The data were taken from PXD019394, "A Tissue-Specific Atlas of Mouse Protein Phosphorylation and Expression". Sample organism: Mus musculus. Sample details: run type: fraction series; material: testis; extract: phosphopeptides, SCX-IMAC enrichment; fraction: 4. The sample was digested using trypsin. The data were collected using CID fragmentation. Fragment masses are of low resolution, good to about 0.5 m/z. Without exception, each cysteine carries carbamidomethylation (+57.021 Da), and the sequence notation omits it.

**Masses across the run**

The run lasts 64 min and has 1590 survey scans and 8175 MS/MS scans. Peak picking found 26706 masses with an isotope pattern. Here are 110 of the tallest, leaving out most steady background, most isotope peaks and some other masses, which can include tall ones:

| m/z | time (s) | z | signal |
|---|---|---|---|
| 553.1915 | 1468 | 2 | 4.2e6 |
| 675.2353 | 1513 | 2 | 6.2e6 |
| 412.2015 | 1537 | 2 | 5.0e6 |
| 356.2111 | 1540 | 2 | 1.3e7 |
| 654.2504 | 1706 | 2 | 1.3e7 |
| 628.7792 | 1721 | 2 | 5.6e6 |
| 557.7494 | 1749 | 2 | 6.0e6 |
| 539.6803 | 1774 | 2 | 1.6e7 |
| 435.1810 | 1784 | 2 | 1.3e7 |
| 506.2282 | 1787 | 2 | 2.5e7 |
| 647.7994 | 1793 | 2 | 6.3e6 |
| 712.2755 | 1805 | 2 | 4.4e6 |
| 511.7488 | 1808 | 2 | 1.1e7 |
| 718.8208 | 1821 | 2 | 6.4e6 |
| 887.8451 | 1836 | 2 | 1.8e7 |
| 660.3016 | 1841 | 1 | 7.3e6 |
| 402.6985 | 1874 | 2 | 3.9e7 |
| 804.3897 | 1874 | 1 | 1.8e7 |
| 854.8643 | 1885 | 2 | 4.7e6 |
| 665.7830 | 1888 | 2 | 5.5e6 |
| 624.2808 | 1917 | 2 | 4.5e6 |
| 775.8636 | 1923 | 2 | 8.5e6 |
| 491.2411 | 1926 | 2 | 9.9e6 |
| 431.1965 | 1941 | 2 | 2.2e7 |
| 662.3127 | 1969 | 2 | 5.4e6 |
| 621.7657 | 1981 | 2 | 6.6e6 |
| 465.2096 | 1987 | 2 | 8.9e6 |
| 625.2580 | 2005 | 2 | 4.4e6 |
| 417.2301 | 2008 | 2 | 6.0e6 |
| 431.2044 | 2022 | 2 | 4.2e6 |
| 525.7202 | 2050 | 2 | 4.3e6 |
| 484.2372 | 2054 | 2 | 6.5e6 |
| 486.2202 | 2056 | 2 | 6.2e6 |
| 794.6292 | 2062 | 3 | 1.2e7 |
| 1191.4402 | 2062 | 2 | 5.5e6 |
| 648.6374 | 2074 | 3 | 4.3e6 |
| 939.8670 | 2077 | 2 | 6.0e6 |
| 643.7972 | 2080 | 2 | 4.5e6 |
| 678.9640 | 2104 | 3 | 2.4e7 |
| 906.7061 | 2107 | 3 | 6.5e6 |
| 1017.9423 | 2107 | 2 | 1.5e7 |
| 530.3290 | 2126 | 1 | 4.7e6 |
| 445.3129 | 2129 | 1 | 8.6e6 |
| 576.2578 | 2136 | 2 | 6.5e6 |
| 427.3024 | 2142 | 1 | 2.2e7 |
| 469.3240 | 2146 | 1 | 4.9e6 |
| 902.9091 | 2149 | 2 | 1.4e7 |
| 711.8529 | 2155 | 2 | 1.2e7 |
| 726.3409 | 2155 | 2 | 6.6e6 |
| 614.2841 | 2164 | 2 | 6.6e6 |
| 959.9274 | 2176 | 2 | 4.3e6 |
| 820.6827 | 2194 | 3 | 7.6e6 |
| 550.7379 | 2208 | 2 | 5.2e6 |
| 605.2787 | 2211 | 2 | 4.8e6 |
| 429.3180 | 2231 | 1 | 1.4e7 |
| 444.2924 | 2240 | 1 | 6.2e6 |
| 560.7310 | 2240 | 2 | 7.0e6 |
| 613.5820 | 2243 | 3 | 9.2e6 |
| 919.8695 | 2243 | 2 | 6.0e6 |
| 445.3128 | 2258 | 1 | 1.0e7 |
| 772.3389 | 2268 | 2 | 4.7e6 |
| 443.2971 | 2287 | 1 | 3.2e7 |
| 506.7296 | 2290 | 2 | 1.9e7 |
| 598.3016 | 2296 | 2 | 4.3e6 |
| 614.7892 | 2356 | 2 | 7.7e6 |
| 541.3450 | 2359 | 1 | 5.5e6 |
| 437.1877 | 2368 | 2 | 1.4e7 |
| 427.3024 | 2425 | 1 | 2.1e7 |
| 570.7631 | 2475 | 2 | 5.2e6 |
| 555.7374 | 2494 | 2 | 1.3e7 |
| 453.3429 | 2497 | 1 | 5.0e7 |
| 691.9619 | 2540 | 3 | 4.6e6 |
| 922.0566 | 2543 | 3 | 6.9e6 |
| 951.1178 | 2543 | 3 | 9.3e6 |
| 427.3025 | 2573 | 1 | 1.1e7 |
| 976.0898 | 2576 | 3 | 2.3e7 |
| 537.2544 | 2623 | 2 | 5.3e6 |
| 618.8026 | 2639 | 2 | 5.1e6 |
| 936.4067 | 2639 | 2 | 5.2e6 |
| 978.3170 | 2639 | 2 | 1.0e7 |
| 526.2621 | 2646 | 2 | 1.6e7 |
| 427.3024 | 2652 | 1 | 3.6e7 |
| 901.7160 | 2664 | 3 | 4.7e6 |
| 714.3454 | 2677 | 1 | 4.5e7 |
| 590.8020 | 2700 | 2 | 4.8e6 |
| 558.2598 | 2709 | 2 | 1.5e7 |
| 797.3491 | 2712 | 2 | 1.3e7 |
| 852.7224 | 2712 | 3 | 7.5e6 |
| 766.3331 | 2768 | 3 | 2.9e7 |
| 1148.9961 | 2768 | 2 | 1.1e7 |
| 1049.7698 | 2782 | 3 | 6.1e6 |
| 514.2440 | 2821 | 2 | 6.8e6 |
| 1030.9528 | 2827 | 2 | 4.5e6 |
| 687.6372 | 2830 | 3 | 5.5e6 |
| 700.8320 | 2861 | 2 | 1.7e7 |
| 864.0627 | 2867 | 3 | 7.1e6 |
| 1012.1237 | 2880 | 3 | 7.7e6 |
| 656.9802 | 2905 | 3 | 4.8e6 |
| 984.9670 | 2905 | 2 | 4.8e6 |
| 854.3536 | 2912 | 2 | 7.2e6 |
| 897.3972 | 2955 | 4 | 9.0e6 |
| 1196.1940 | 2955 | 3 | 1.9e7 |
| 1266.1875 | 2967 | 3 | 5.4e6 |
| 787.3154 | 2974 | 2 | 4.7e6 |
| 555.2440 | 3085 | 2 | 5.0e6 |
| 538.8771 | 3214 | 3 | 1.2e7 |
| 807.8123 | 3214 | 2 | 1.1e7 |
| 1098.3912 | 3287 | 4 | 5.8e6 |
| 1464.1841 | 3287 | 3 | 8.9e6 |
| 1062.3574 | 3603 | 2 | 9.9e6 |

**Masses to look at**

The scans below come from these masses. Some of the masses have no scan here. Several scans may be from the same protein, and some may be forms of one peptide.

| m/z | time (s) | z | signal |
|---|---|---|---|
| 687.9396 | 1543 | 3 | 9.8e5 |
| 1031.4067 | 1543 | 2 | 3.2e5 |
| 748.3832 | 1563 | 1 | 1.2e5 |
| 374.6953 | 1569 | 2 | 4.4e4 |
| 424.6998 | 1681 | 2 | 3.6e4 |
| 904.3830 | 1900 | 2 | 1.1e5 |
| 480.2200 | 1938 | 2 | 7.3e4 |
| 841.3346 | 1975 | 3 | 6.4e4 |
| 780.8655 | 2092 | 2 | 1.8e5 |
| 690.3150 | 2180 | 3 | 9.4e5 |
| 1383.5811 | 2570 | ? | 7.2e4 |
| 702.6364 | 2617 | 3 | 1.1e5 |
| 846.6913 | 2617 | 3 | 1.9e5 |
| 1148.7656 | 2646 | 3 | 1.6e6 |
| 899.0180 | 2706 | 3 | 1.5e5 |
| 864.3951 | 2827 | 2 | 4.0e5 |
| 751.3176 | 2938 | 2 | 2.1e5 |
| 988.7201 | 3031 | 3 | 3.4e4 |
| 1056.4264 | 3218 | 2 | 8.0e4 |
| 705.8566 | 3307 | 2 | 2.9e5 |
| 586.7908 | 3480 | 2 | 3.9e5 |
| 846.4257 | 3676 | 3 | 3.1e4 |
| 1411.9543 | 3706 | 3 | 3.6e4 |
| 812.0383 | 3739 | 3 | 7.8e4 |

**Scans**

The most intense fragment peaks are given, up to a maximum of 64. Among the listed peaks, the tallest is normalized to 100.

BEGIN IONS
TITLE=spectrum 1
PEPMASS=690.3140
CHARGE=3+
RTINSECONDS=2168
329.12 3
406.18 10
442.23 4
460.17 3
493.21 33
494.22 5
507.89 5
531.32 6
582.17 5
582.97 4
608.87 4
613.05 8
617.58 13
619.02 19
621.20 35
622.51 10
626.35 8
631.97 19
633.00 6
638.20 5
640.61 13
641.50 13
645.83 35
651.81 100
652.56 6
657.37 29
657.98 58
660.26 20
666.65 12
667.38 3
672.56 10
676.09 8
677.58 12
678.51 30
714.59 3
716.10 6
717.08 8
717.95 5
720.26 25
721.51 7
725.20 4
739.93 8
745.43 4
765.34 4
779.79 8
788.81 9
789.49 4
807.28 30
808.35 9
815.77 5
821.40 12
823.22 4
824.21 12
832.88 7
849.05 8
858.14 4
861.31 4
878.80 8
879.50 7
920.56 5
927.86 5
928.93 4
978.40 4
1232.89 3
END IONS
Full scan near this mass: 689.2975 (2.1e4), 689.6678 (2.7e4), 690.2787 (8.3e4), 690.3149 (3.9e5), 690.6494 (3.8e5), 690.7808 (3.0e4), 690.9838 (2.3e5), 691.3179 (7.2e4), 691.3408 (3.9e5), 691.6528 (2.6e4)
Rank 1: LTGS(+79.97)TSS(+79.97)LNKLSVQSSGSR
Confidence in the match: 60%
Lower-ranked matches: LTGS(+79.97)TS(+79.97)SLNKLSVQSSGSR - 20%; another sequence or form - 20%
The fragments leave the site open.
Assignments (first sequence):
406.18: y4
493.21: y5
621.20: y6
720.26: y7
807.28: y8
638.20: y12 2+
765.34: y14 2+
815.77: y15 2+
927.86: y17 2+
619.02: y17 3+
978.40: y18 2+
631.97: b11 2+
788.81: b14 2+
878.80: y17-H3PO4 2+
442.23: b5-H3PO4
626.35: b12-H3PO4 2+
676.09: b13-H3PO4 2+
739.93: b14-H3PO4 2+
779.79: b14-H2O 2+
666.65: b12-NH3 2+ or b12-H2O 2+
657.98: prec-H3PO4 3+
494.22: y5 isotope
808.35: y8 isotope

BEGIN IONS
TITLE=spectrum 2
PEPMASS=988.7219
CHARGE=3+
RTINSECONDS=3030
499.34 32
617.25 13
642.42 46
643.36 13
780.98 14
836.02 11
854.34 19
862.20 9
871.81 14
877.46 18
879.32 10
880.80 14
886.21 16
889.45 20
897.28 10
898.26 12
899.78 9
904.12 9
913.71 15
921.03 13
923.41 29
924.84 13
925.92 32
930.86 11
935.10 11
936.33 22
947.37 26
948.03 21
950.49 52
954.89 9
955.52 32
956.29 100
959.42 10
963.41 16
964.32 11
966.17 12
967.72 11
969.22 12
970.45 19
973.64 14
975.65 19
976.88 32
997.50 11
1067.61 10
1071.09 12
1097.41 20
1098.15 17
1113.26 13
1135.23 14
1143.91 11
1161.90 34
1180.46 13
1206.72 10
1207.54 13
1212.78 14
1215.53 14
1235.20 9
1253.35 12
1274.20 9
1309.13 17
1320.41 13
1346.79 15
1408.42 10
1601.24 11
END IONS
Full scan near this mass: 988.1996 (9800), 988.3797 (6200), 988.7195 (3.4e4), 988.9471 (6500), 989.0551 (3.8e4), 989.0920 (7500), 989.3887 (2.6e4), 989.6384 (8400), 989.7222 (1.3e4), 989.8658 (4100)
Rank 1: S(+79.97)S(+79.97)TCSSGEDSVFSHEPLPEEPCLPR
Confidence in the match: 15%
Lower-ranked matches: S(+79.97)STCS(+79.97)SGEDSVFSHEPLPEEPCLPR - 15%; S(+79.97)STCSS(+79.97)GEDSVFSHEPLPEEPCLPR - 10%; SS(+79.97)TCS(+79.97)SGEDSVFSHEPLPEEPCLPR - 10%; another sequence or form - 50%
The fragments leave the site open.
Assignments (first sequence):
642.42: y5
997.50: y8
499.34: y8 2+
1207.54: y10
780.98: y13 2+
854.34: y14 2+
904.12: y15 2+
947.37: y16 2+
1098.15: y19 2+
1071.09: b9
1097.41: b19 2+
1161.90: b20 2+
1113.26: b20-H3PO4 2+
1346.79: b24-H3PO4 2+ or b23 2+
643.36: y5 isotope

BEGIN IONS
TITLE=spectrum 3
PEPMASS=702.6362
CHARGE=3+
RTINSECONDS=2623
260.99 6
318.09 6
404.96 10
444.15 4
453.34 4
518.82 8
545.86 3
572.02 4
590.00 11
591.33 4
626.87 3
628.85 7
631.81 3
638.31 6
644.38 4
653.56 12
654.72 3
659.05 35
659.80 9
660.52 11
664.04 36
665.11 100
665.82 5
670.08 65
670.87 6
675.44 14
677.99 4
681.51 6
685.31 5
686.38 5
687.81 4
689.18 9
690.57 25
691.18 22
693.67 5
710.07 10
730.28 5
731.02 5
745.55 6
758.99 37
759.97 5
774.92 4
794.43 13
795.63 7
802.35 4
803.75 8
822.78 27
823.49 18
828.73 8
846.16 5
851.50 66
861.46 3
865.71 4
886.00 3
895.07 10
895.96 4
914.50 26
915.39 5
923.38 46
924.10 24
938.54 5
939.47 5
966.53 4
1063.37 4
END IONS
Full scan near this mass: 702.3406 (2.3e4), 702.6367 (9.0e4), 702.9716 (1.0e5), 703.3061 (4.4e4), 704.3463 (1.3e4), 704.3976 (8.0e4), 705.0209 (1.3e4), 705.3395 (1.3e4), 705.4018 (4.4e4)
Rank 1: (+42.01)-AM(+15.99)GSGGAGS(+79.97)EQEDTVLFRR
Confidence in the match: 60%
Lower-ranked matches: (+42.01)-AM(+15.99)GSGGAGSEQEDT(+79.97)VLFRR - 35%
The fragments leave the site open.
Assignments (first sequence):
690.57: y5
730.28: y11 2+
758.99: y12 2+
794.43: y13 2+
822.78: y14 2+
851.50: y15 2+
895.07: y16 2+
923.38: y17 2+
665.11: y18 3+
260.99: b2
318.09: b3
404.96: b4
590.00: b7
710.07: y12-H3PO4 2+
802.35: y15-H3PO4 2+
914.50: y17-H2O 2+
572.02: b7-H2O
659.80: b14-H3PO4 2+
670.08: prec-H3PO4 3+

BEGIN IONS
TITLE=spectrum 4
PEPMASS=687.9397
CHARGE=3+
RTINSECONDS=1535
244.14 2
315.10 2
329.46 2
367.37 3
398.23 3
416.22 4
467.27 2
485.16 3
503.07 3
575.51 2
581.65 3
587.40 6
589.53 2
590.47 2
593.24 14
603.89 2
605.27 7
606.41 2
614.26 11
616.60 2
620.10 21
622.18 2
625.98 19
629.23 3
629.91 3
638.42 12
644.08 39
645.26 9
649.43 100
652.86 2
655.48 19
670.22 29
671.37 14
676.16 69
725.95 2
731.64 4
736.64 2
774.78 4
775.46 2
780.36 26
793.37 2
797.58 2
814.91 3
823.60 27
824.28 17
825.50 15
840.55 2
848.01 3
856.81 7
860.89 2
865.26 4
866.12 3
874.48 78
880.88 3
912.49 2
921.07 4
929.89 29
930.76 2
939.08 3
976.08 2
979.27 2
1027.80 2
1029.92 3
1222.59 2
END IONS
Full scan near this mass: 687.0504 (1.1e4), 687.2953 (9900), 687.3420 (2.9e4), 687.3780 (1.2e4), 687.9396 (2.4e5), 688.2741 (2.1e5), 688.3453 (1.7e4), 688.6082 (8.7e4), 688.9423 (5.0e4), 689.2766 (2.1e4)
Rank 1: DAQTSSVS(+79.97)DDENKPPS(+79.97)PK
Confidence in the match: 90%
Lower-ranked matches: DAQTSS(+79.97)VSDDENKPPS(+79.97)PK - 5%
The fragments leave the site open.
Assignments (first sequence):
605.27: y5
367.37: y6 2+
736.64: y12 2+
780.36: y13 2+
823.60: y14 2+
874.48: y15 2+
625.98: y16 3+
416.22: b4
503.07: b5
587.40: y5-H2O
638.42: y11-H3PO4 2+
731.64: y13-H3PO4 2+
774.78: y14-H3PO4 2+
814.91: y14-H2O 2+
620.10: y16-H2O 3+
398.23: b4-H2O
485.16: b5-H2O
655.48: prec-H3PO4 3+
606.41: y5 isotope

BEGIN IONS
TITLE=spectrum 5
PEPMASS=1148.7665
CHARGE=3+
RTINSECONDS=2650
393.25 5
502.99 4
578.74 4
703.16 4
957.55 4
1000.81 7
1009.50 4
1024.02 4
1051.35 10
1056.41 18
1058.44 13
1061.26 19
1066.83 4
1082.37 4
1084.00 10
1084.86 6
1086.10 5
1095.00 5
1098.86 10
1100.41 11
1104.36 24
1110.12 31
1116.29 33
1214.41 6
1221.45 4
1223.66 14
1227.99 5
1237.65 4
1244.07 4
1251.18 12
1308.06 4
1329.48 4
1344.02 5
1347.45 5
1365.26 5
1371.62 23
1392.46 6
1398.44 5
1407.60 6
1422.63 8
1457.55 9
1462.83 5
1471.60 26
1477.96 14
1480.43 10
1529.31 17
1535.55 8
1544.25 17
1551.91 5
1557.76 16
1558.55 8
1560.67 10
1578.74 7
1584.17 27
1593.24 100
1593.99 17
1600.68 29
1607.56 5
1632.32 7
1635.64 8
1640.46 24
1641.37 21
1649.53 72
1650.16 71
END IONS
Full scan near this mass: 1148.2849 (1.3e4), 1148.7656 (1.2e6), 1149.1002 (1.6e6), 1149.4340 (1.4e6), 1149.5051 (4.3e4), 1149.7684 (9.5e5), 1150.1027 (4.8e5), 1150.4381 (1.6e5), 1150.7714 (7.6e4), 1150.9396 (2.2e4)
Rank 1: DDGDEEGLLTHS(+79.97)EEELEHS(+79.97)QDTDAEDGALQ
Confidence in the match: 35%
Lower-ranked matches: DDGDEEGLLT(+79.97)HSEEELEHS(+79.97)QDTDAEDGALQ - 20%; DDGDEEGLLTHS(+79.97)EEELEHSQDT(+79.97)DAEDGALQ - 15%; DDGDEEGLLT(+79.97)HSEEELEHSQDT(+79.97)DAEDGALQ - 10%; another sequence or form - 20%
The fragments leave the site open.
Assignments (first sequence):
703.16: y7
1329.48: y12
1251.18: y21 2+
1392.46: y24 2+
1457.55: y25 2+
1058.44: b18 2+
1371.62: b23 2+
1471.60: b25 2+
1529.31: b26 2+
1557.76: b27 2+
1593.24: b28 2+
1649.53: b29 2+
1100.41: b29 3+
1009.50: b18-H3PO4 2+
1214.41: b21-H3PO4 2+
1422.63: b25-H3PO4 2+
1480.43: b26-H3PO4 2+
1544.25: b28-H3PO4 2+
1584.17: b28-H2O 2+
1600.68: b29-H3PO4 2+
1116.29: prec-H3PO4 3+

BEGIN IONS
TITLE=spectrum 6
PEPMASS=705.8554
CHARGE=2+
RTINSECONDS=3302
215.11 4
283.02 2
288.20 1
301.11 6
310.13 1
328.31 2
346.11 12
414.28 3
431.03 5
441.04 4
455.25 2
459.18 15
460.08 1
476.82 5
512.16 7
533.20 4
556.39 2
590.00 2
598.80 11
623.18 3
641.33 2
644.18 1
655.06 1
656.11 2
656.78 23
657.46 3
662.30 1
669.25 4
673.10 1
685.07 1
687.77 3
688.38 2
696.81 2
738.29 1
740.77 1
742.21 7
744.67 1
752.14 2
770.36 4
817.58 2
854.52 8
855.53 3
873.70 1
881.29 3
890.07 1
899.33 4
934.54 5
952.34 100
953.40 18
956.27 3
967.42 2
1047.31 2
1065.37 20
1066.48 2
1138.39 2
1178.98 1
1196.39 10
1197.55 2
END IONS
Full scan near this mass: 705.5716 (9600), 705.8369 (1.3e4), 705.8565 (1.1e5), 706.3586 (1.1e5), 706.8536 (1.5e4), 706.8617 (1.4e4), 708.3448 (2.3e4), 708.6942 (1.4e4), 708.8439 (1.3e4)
Rank 1: TLMLPLTEGS(+79.97)LR
Confidence in the match: 99%
Lower-ranked matches: none found
Assignments:
455.25: y3
512.16: y4
742.21: y6
952.34: y8
476.82: y8 2+
1065.37: y9
533.20: y9 2+
1196.39: y10
598.80: y10 2+
215.11: b2
346.11: b3
459.18: b4
669.25: b6
770.36: b7
899.33: b8
956.27: b9
414.28: y4-H3PO4
623.18: y5-H2O
644.18: y6-H3PO4
854.52: y8-H3PO4
934.54: y8-H2O
967.42: y9-H3PO4
441.04: b4-H2O
881.29: b8-H2O
1138.39: b11-H3PO4
431.03: a4
656.78: prec-H3PO4 2+
460.08: b4 isotope
855.53: y8-H3PO4 isotope
953.40: y8 isotope
1066.48: y9 isotope
1197.55: y10 isotope

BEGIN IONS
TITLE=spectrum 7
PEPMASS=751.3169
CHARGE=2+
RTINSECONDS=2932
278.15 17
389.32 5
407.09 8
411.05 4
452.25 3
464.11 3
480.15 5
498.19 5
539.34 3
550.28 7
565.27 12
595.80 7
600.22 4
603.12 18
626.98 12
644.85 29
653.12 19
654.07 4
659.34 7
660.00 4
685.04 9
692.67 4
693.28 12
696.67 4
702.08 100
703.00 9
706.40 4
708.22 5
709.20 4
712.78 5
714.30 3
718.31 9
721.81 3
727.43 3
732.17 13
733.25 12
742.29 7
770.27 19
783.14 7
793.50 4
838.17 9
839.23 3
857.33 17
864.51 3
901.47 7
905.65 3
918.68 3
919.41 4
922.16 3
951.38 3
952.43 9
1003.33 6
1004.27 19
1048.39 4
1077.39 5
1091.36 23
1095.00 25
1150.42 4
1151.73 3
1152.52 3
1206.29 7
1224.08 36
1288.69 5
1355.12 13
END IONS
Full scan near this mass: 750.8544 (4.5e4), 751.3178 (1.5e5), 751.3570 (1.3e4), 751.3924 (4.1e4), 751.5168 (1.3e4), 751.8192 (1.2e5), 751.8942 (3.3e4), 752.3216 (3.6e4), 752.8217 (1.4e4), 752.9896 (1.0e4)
Rank 1: (-17.03)-QADLSFSS(+79.97)PVEMK
Confidence in the match: 99%
Lower-ranked matches: none found
Assignments:
278.15: y2
407.09: y3
603.12: y5
770.27: y6
857.33: y7
1004.27: y8
1091.36: y9
411.05: b4
498.19: b5
732.17: b7
1224.08: b11
480.15: b5-H2O
626.98: b6-H2O
714.30: b7-H2O
1077.39: b10-H2O
1206.29: b11-H2O
702.08: prec-H3PO4 2+
742.29: prec-H2O 2+

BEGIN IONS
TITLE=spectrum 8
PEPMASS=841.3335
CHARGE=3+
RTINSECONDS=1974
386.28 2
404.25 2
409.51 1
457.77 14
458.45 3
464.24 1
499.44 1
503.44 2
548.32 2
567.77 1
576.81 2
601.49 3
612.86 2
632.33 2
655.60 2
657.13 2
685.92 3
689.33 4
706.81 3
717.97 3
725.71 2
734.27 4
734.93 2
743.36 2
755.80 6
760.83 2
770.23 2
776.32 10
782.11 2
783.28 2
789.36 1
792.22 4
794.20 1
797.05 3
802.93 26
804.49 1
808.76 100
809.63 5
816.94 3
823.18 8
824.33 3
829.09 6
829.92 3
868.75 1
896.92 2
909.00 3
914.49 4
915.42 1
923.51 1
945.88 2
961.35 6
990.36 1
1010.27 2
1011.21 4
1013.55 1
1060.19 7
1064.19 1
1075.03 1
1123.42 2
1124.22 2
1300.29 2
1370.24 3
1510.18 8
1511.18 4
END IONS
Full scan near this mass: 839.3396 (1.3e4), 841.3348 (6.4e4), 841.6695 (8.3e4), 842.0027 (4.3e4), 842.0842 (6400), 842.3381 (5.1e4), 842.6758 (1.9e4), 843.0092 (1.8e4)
Rank 1: LPAPQEDT(+79.97)AS(+79.97)EAGT(+79.97)PQGEVQTR
Confidence in the match: 70%
Lower-ranked matches: another sequence or form - 30%
Assignments:
404.25: y3
632.33: y5
689.33: y6
914.49: y8
457.77: y8 2+
548.32: y9 2+
576.81: y10 2+
1370.24: b12
685.92: b12 2+
945.88: b17 2+
734.27: b7-NH3
755.80: b14-H3PO4 2+
896.92: b17-H3PO4 2+
961.35: b18-H3PO4 2+
808.76: prec-H3PO4 3+
915.42: y8 isotope

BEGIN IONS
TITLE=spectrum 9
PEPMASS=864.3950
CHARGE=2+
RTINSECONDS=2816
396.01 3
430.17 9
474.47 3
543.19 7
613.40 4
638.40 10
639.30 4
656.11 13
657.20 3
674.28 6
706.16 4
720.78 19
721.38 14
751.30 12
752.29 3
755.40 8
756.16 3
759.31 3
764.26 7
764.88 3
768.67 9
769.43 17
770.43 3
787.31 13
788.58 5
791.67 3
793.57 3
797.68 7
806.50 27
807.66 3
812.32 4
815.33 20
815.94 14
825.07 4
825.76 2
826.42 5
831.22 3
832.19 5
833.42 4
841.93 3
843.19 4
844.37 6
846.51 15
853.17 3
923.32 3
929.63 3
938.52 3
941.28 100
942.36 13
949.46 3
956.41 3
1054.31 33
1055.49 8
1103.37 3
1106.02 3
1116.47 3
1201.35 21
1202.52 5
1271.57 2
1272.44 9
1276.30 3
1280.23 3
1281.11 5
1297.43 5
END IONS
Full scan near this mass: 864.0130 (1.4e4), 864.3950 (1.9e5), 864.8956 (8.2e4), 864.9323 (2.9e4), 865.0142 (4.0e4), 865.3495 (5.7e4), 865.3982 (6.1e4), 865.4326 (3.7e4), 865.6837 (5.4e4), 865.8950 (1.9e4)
Rank 1: LSSPAAFLPACSS(+79.97)PSR
Confidence in the match: 75%
Lower-ranked matches: LSSPAAFLPACSSPS(+79.97)R - 20%; LSSPAAFLPACS(+79.97)SPSR - 5%
The fragments leave the site open.
Assignments (first sequence):
941.28: y8
1054.31: y9
1201.35: y10
1272.44: y11
720.78: y13 2+
764.26: y14 2+
674.28: b7
787.31: b8
1202.52: b12
843.19: y8-H3PO4
923.32: y8-H2O
956.41: y9-H3PO4
1103.37: y10-H3PO4
755.40: y14-H2O 2+
656.11: b7-H2O
769.43: b8-H2O
1271.57: b13-H3PO4
815.33: prec-H3PO4 2+
770.43: b8-H2O isotope
942.36: y8 isotope
1055.49: y9 isotope

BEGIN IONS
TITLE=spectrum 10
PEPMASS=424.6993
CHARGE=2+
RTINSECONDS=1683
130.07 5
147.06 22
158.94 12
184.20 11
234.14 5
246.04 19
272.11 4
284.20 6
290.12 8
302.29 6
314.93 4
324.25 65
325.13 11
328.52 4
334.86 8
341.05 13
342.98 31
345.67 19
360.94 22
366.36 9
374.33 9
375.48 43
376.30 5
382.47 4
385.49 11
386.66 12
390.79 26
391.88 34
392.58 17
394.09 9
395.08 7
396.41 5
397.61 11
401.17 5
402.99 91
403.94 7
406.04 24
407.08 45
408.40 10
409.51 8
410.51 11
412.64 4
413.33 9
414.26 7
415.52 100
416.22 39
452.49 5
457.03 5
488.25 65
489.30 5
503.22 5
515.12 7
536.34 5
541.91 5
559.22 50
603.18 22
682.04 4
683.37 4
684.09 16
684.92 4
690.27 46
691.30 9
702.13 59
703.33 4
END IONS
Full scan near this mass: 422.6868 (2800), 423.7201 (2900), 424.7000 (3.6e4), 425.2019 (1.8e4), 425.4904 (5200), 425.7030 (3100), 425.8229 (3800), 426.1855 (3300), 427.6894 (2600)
Rank 1: (+43.01)-DMANQVK
Confidence in the match: 80%
Lower-ranked matches: another sequence or form - 20%
Assignments:
147.06: y1
246.04: y2
488.25: y4
559.22: y5
690.27: y6
345.67: y6 2+
158.94: b1
290.12: b2
360.94: b3
603.18: b5
702.13: b6
130.07: y1-NH3
342.98: b3-H2O
457.03: b4-H2O
415.52: prec-H2O 2+
489.30: y4 isotope
691.30: y6 isotope
703.33: b6 isotope

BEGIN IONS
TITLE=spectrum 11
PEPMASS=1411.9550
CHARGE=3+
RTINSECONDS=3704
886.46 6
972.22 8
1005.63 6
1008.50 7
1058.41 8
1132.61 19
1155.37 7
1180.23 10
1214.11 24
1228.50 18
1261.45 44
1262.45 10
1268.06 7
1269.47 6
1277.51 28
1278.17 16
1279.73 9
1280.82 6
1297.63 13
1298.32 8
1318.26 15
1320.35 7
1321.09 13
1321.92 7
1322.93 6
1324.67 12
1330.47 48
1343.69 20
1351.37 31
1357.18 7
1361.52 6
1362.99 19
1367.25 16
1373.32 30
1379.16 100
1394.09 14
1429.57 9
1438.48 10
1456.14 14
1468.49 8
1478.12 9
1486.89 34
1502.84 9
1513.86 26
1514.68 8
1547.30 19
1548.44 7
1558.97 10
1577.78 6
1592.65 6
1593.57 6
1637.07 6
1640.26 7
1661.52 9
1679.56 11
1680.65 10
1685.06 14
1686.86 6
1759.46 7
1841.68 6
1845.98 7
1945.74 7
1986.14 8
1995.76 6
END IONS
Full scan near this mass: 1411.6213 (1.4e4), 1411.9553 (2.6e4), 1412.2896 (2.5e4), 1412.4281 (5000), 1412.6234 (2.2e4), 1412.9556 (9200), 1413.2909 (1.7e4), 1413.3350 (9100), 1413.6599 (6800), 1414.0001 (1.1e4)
Rank 1: ADDTFEALRIEPFSSPPELPDVMKPQDS(+79.97)GGS(+79.97)ANEQAVQ with an M+1 precursor
Confidence in the match: 85%
Lower-ranked matches: another sequence or form - 15%
Assignments:
1547.30: y14
1277.51: y23 2+
1321.09: y24 2+
1438.48: y26 2+
1486.89: y27 2+
1132.61: b10
1261.45: b11
1592.65: b14
1679.56: b15
1058.41: b19 2+
1214.11: b22 2+
1279.73: b23 2+
1343.69: b24 2+
1456.14: b26 2+
1513.86: b27 2+
1362.99: b37 3+
1661.52: b15-H2O
1155.37: b21-H2O 2+
1845.98: b34-H3PO4 2+
1945.74: b36-H3PO4 2+
1180.23: y21 2+ or y22-H3PO4 2+
1228.50: y23-H3PO4 2+ or y33 3+
1330.47: b37-H3PO4 3+ or a12
1379.16: prec-H3PO4 3+
1262.45: b11 isotope
1593.57: b14 isotope
1680.65: b15 isotope

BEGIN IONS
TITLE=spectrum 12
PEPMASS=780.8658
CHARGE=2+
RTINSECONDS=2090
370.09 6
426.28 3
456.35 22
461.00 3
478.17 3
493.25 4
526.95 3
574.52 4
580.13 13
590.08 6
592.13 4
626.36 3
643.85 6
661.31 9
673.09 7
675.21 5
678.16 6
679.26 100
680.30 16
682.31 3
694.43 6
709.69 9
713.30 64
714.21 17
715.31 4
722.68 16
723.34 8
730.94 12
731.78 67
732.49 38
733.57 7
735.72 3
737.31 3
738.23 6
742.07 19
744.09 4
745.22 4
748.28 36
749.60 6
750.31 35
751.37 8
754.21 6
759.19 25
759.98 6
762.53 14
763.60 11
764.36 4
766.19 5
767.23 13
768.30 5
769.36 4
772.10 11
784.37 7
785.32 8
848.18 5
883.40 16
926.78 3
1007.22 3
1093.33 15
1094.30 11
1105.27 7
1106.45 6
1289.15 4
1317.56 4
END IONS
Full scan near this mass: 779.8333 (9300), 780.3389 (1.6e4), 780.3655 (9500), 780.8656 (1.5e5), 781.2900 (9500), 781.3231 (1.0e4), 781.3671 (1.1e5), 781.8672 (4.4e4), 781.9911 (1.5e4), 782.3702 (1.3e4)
Rank 1: VSGGS(+79.97)PLVAPCPSPR
Confidence in the match: 80%
Lower-ranked matches: VS(+79.97)GGSPLVAPCPSPR - 20%
The fragments leave the site open.
Assignments (first sequence):
456.35: y4
713.30: y6
784.37: y7
883.40: y8
1093.33: y10
1317.56: y12
678.16: b7
848.18: b9
1105.27: b11
767.23: y7-NH3
370.09: b5-H3PO4
580.13: b7-H3PO4
679.26: b8-H3PO4
759.19: b8-H2O
750.31: b9-H3PO4
731.78: prec-H3PO4 2+
772.10: prec-H2O 2+
680.30: b8-H3PO4 isotope
714.21: y6 isotope
751.37: b9-H3PO4 isotope
768.30: y7-NH3 isotope
1094.30: y10 isotope
1106.45: b11 isotope

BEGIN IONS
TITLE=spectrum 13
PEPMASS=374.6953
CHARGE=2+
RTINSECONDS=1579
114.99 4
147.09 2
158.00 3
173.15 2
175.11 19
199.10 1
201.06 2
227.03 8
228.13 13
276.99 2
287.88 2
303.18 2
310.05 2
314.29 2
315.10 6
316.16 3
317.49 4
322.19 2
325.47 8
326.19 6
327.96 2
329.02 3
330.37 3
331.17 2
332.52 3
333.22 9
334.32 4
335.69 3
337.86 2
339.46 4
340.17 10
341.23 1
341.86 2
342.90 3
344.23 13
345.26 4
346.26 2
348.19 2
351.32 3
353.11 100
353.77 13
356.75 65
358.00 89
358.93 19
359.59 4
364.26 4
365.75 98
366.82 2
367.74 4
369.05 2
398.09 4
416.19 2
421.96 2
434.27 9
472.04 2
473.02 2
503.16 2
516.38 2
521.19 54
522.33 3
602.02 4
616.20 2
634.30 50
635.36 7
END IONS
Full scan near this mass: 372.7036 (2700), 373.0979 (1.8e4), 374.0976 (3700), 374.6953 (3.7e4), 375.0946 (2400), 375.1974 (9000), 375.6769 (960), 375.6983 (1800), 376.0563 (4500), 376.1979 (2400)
Rank 1: (+43.01)-ALSTGEK
Confidence in the match: 85%
Lower-ranked matches: another sequence or form - 15%
Assignments:
147.09: y1
333.22: y3
434.27: y4
521.19: y5
634.30: y6
114.99: b1
228.13: b2
503.16: y5-H2O
398.09: b4-H2O
365.75: prec-H2O 2+
522.33: y5 isotope
635.36: y6 isotope

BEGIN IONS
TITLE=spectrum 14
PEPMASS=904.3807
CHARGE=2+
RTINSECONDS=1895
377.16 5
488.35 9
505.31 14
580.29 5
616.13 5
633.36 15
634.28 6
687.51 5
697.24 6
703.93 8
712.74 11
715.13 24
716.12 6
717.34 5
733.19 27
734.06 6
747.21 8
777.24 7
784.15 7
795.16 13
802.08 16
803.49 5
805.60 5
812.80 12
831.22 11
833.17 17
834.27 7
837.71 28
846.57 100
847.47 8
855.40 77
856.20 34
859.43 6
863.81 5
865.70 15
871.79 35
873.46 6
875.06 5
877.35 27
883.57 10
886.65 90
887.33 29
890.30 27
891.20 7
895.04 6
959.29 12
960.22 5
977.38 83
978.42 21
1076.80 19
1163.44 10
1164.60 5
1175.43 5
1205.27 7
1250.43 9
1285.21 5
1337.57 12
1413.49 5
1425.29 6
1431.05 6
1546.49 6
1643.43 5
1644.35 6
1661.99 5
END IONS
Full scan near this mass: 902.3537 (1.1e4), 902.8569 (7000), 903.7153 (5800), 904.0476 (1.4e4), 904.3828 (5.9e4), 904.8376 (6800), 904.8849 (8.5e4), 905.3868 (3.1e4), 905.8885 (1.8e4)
Rank 1: S(+79.97)TDSSSSVSGSLQQETK
Confidence in the match: 50%
Lower-ranked matches: ST(+79.97)DSSSSVSGSLQQETK - 25%; STDS(+79.97)SSSVSGSLQQETK - 20%
The fragments leave the site open.
Assignments (first sequence):
377.16: y3
505.31: y4
633.36: y5
833.17: y7
890.30: y8
977.38: y9
1163.44: y11
1250.43: y12
1337.57: y13
712.74: y14 2+
831.22: b8
1175.43: b12
616.13: y5-NH3
873.46: y8-NH3
959.29: y9-H2O
715.13: b7-NH3
733.19: b8-H3PO4
877.35: b10-H3PO4
1205.27: b13-H3PO4
1413.49: b14-H2O
1643.43: b16-H2O
855.40: prec-H3PO4 2+
716.12: b7-NH3 isotope
734.06: b8-H3PO4 isotope
834.27: y7 isotope
891.20: y8 isotope
960.22: y9-H2O isotope
978.42: y9 isotope
1164.60: y11 isotope

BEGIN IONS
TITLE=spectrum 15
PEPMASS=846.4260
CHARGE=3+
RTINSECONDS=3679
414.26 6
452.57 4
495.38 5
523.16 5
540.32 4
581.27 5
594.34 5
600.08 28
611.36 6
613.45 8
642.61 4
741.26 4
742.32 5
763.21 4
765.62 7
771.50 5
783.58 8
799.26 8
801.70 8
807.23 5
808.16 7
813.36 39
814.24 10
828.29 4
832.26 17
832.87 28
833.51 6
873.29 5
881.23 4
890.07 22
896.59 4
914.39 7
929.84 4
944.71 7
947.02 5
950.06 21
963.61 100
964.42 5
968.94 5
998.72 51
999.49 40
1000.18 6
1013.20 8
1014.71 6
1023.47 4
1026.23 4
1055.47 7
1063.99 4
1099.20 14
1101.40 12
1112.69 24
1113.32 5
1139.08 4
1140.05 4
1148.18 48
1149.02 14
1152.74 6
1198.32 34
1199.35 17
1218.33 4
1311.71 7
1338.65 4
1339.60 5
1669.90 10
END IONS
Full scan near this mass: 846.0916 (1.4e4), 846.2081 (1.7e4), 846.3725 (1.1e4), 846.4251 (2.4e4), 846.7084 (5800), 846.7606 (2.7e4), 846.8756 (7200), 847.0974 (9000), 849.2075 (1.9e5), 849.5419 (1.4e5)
Rank 1: LQANLAFDPAALLPGAS(+79.97)PKS(+79.97)PGLK with an M+1 precursor
Confidence in the match: 99%
Lower-ranked matches: none found
Assignments:
414.26: y4
581.27: y5
1101.40: y10
1198.32: y11
600.08: y11 2+
1311.71: y12
832.87: y16 2+
890.07: y17 2+
963.61: y18 2+
998.72: y19 2+
1055.47: y20 2+
1148.18: y22 2+
540.32: b5
873.29: b8
613.45: b12 2+
1338.65: b13
950.06: y19-H3PO4 2+
1099.20: y22-H3PO4 2+
594.34: b6-NH3
741.26: b7-NH3
1023.47: b10-H2O
929.84: b19-H3PO4 2+
1013.20: b20-H3PO4 2+
783.58: y16-H3PO4 2+ or y15 2+
1112.69: y21 2+ or b11
813.36: prec-H3PO4 3+
1199.35: y11 isotope
1339.60: b13 isotope

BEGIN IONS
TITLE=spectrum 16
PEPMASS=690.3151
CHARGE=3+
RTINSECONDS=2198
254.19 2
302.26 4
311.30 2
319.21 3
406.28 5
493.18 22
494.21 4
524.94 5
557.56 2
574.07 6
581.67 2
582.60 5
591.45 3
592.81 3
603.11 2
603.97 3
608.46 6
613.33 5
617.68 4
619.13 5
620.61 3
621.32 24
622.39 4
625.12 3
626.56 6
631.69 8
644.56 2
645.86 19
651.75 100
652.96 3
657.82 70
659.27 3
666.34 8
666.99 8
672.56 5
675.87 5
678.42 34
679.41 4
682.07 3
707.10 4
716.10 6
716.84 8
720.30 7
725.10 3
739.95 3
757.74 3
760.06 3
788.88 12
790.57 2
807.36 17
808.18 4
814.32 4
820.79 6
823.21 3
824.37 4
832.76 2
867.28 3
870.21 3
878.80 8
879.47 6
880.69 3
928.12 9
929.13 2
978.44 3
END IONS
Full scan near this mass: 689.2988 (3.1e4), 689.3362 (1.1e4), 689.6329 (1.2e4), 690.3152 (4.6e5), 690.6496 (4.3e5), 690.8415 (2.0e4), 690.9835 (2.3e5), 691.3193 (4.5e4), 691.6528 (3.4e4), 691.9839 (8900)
Rank 1: LTGS(+79.97)TS(+79.97)SLNKLSVQSSGSR
Confidence in the match: 40%
Lower-ranked matches: LTGS(+79.97)TSS(+79.97)LNKLSVQSSGSR - 15%; LTGS(+79.97)T(+79.97)SSLNKLSVQSSGSR - 15%; LTGST(+79.97)S(+79.97)SLNKLSVQSSGSR - 10%; another sequence or form - 20%
The fragments leave the site open.
Assignments (first sequence):
319.21: y3
493.18: y5
621.32: y6
720.30: y7
807.36: y8
928.12: y17 2+
978.44: y18 2+
707.10: b6
788.88: b14 2+
878.80: y17-H3PO4 2+
666.34: b12-H2O 2+
739.95: b14-H3PO4 2+
657.82: prec-H3PO4 3+
494.21: y5 isotope
622.39: y6 isotope
808.18: y8 isotope

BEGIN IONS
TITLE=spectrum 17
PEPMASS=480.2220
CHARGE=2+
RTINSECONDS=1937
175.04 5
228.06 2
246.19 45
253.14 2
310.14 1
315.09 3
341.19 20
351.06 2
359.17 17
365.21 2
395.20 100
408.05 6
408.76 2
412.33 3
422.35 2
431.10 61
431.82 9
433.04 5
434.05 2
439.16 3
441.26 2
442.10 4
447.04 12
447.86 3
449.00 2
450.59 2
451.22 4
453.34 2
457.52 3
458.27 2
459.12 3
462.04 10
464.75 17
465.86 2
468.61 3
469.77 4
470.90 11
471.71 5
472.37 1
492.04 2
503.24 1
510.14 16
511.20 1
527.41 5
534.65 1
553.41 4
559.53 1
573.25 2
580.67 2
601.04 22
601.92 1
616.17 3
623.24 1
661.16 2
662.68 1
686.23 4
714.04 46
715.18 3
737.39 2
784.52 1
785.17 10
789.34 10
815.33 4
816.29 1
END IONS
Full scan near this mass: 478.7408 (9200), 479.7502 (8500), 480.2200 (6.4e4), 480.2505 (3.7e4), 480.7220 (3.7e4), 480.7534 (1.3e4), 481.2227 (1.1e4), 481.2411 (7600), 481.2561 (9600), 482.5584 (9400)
Rank 1: (-17.03)-QS(+79.97)PGPALAR
Confidence in the match: 35%
Lower-ranked matches: another sequence or form - 65%
Assignments:
175.04: y1
246.19: y2
359.17: y3
527.41: y5
601.04: b6
714.04: b7
785.17: b8
510.14: y5-NH3
503.24: b6-H3PO4
616.17: b7-H3PO4
686.23: a7
341.19: y3-H2O or y7 2+
431.10: prec-H3PO4 2+
511.20: y5-NH3 isotope
601.92: b6 isotope
715.18: b7 isotope

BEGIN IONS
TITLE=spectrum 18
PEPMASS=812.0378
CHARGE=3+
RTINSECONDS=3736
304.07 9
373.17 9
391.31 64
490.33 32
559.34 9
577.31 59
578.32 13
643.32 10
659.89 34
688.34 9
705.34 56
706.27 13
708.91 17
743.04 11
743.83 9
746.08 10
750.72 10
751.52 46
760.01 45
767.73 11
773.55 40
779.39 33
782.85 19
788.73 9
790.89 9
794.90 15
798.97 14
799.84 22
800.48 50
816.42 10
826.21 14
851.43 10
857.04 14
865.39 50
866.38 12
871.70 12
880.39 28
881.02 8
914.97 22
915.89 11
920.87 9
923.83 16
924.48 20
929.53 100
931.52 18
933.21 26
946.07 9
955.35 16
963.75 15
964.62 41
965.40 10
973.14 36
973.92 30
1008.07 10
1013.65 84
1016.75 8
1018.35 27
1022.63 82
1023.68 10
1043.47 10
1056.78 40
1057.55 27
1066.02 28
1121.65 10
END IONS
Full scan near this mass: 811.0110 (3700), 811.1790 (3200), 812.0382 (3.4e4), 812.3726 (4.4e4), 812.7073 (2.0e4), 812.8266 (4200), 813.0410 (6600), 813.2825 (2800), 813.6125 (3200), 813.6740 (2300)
Rank 1: SRESANQPS(+79.97)S(+79.97)VLSLLQSVSER
Confidence in the match: 50%
Lower-ranked matches: S(+79.97)RES(+79.97)ANQPSSVLSLLQSVSER - 25%; SRESANQPS(+79.97)SVLS(+79.97)LLQSVSER - 10%; SRESANQPSS(+79.97)VLS(+79.97)LLQSVSER - 5%; another sequence or form - 10%
The fragments leave the site open.
Assignments (first sequence):
304.07: y2
391.31: y3
490.33: y4
577.31: y5
705.34: y6
931.52: y8
373.17: b3
773.55: b7
708.91: b12 2+
865.39: b15 2+
929.53: b16 2+
973.14: b17 2+
1022.63: b18 2+
1066.02: b19 2+
559.34: y5-H2O
688.34: y6-NH3
659.89: b12-H3PO4 2+
760.01: b14-H3PO4 2+
816.42: b15-H3PO4 2+
880.39: b16-H3PO4 2+
1013.65: b18-H2O 2+
1121.65: b20-H2O 2+
779.39: prec-H3PO4 3+
578.32: y5 isotope
706.27: y6 isotope

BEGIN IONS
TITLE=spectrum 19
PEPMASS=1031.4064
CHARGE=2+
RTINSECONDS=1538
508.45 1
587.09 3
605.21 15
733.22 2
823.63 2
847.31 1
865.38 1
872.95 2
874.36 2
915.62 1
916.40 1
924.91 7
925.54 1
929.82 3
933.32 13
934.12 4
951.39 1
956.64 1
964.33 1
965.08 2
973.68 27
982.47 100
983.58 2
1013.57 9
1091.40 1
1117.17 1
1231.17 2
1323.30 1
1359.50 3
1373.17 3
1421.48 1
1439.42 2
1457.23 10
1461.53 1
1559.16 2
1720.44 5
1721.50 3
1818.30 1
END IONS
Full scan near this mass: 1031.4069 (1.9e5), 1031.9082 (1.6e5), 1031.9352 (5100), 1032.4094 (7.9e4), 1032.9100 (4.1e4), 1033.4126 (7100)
Rank 1: DAQTSSVS(+79.97)DDENKPPS(+79.97)PK
Confidence in the match: 45%
Lower-ranked matches: DAQTSS(+79.97)VSDDENKPPS(+79.97)PK - 35%; DAQTS(+79.97)SVSDDENKPPS(+79.97)PK - 15%
The fragments leave the site open.
Assignments (first sequence):
605.21: y5
733.22: y6
1373.17: y11
823.63: y14 2+
874.36: y15 2+
973.68: y17 2+
1457.23: b13
587.09: y5-H2O
924.91: y17-H3PO4 2+
1117.17: b11-H3PO4
1231.17: b12-H3PO4
1359.50: b13-H3PO4
1720.44: b16-H3PO4
982.47: prec-H3PO4 2+
1721.50: b16-H3PO4 isotope

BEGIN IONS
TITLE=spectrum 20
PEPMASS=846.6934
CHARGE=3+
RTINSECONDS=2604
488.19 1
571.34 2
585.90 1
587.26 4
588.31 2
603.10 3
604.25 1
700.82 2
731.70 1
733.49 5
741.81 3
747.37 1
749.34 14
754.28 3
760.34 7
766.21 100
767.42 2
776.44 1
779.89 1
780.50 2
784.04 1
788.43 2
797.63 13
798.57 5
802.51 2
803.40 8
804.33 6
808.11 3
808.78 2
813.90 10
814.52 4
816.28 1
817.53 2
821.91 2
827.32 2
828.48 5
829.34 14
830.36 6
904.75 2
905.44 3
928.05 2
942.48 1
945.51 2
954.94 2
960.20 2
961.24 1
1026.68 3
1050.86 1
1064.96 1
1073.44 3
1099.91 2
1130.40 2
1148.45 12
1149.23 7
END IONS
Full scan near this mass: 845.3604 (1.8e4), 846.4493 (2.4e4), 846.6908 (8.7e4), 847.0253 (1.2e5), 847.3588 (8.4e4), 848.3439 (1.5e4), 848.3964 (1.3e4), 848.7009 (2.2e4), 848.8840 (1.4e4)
Rank 1: EIPFNEDPNPNTHSSGPS(+79.97)T(+79.97)PLK
Confidence in the match: 25%
Lower-ranked matches: EIPFNEDPNPNTHSS(+79.97)GPST(+79.97)PLK - 20%; EIPFNEDPNPNTHS(+79.97)SGPST(+79.97)PLK - 15%; EIPFNEDPNPNTHSS(+79.97)GPS(+79.97)TPLK - 10%; another sequence or form - 30%
The fragments leave the site open.
Assignments (first sequence):
802.51: y6
741.81: y13 2+
1026.68: y18 2+
1148.45: y20 2+
766.21: y20 3+
587.26: y11-H3PO4 2+
813.90: prec-H3PO4 3+

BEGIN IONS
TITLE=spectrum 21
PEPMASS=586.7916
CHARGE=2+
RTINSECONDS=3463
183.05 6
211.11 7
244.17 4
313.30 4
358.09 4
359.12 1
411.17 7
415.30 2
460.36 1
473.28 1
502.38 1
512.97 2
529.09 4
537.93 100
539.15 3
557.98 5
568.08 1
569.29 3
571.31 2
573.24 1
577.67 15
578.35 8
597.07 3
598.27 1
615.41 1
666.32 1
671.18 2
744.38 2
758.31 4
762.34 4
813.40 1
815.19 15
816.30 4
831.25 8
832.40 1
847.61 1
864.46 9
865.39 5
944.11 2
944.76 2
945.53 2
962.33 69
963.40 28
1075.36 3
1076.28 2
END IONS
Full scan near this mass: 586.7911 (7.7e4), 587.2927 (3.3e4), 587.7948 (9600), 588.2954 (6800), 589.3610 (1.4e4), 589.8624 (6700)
Rank 1: PLFGSIFS(+79.97)PK
Confidence in the match: 99%
Lower-ranked matches: none found
Assignments:
244.17: y2
411.17: y3
557.98: y4
758.31: y6
815.19: y7
962.33: y8
1075.36: y9
211.11: b2
358.09: b3
415.30: b4
762.34: b7
313.30: y3-H3PO4
573.24: y5-H3PO4
864.46: y8-H3PO4
744.38: b7-H2O
831.25: b8-H3PO4
183.05: a2
537.93: prec-H3PO4 2+
577.67: prec-H2O 2+
816.30: y7 isotope
832.40: b8-H3PO4 isotope
865.39: y8-H3PO4 isotope
963.40: y8 isotope
1076.28: y9 isotope

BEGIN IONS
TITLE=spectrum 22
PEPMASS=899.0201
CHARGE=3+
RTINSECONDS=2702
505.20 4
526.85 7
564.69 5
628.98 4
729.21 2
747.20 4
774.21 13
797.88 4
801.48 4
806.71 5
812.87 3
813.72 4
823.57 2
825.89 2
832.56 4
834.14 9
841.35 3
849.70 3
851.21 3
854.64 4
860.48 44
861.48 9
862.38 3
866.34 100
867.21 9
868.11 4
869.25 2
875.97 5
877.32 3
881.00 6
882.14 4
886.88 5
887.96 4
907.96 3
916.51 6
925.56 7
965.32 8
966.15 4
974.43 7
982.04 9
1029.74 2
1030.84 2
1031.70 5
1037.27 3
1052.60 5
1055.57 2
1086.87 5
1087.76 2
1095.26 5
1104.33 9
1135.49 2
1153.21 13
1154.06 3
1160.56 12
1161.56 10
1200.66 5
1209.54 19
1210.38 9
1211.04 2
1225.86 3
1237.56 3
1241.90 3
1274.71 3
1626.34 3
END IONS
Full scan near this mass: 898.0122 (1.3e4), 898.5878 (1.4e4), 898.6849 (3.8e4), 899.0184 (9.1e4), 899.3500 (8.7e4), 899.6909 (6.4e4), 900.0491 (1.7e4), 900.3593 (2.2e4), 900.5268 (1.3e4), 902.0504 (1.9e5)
Rank 1: LYLDELEGS(+79.97)GNS(+79.97)GASCKDSSGEMK with an M+1 precursor
Confidence in the match: 35%
Lower-ranked matches: LYLDELEGS(+79.97)GNSGASCKDSS(+79.97)GEMK with an M+1 precursor - 20%; LYLDELEGS(+79.97)GNSGASCKDS(+79.97)SGEMK with an M+1 precursor - 20%; LYLDELEGS(+79.97)GNSGAS(+79.97)CKDSSGEMK with an M+1 precursor - 5%; another sequence or form - 20%
The fragments leave the site open.
Assignments (first sequence):
628.98: y12 2+
797.88: y15 2+
974.43: y18 2+
1030.84: y19 2+
1153.21: y21 2+
505.20: b4
1274.71: b23 2+
925.56: y18-H3PO4 2+
982.04: y19-H3PO4 2+
1104.33: y21-H3PO4 2+
774.21: y22-H3PO4 3+
866.34: prec-H3PO4 3+

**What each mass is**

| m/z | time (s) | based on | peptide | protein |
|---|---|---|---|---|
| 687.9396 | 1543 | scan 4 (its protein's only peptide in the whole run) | DAQTSSVS(+79.97)DDENKPPS(+79.97)PK (site uncertain) | Sfmbt1 (rests on one peptide) |
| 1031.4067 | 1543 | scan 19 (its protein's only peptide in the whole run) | DAQTSSVS(+79.97)DDENKPPS(+79.97)PK (site uncertain) | Sfmbt1 (rests on one peptide) |
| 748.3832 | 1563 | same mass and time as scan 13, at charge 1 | (+43.01)-ALSTGEK | Ppia |
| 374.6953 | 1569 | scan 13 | (+43.01)-ALSTGEK | Ppia |
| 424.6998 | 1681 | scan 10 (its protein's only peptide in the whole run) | (+43.01)-DMANQVK (uncertain) | Park7, if the peptide is right (rests on one peptide) |
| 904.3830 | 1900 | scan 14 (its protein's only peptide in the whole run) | S(+79.97)TDSSSSVSGSLQQETK (site uncertain) | Caap1 (rests on one peptide) |
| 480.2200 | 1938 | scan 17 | (-17.03)-QS(+79.97)PGPALAR (only a guess) | Foxk1, if the peptide is right |
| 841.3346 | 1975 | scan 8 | LPAPQEDT(+79.97)AS(+79.97)EAGT(+79.97)PQGEVQTR (uncertain) | Raly, if the peptide is right |
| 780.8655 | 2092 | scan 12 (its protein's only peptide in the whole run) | VSGGS(+79.97)PLVAPCPSPR (site uncertain) | Setd6 (rests on one peptide) |
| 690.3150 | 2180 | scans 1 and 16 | LTGS(+79.97)TSS(+79.97)LNKLSVQSSGSR (uncertain) | Exoc1, if the peptide is right |
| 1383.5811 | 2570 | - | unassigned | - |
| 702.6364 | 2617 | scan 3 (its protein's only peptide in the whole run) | (+42.01)-AM(+15.99)GSGGAGS(+79.97)EQEDTVLFRR (site uncertain) | Smn1 (rests on one peptide) |
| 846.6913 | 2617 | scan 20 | EIPFNEDPNPNTHSSGPS(+79.97)T(+79.97)PLK (only a guess) | C2cd5, if the peptide is right |
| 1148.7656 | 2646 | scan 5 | DDGDEEGLLTHS(+79.97)EEELEHS(+79.97)QDTDAEDGALQ (site uncertain) | Raly |
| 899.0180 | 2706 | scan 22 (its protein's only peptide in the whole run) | LYLDELEGS(+79.97)GNS(+79.97)GASCKDSSGEMK with an M+1 precursor (only a guess) | Gopc, if the peptide is right (rests on one peptide) |
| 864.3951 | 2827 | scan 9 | LSSPAAFLPACSS(+79.97)PSR (site uncertain) | C2cd5 |
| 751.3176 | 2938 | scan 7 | (-17.03)-QADLSFSS(+79.97)PVEMK | Hnrnpc |
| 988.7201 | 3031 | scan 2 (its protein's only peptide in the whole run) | S(+79.97)S(+79.97)TCSSGEDSVFSHEPLPEEPCLPR (only a guess) | Fgfr1, if the peptide is right (rests on one peptide) |
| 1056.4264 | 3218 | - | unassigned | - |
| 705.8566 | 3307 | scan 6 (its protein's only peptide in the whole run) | TLMLPLTEGS(+79.97)LR | Miga2 (rests on one peptide) |
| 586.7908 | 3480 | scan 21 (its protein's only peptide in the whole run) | PLFGSIFS(+79.97)PK | Cby1 (rests on one peptide) |
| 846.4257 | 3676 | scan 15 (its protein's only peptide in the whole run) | LQANLAFDPAALLPGAS(+79.97)PKS(+79.97)PGLK with an M+1 precursor | Rcsd1 (rests on one peptide) |
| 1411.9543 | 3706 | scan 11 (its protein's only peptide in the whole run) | ADDTFEALRIEPFSSPPELPDVMKPQDS(+79.97)GGS(+79.97)ANEQAVQ with an M+1 precursor | Elob (rests on one peptide) |
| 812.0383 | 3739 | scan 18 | SRESANQPS(+79.97)S(+79.97)VLSLLQSVSER (site uncertain) | Crybg3 |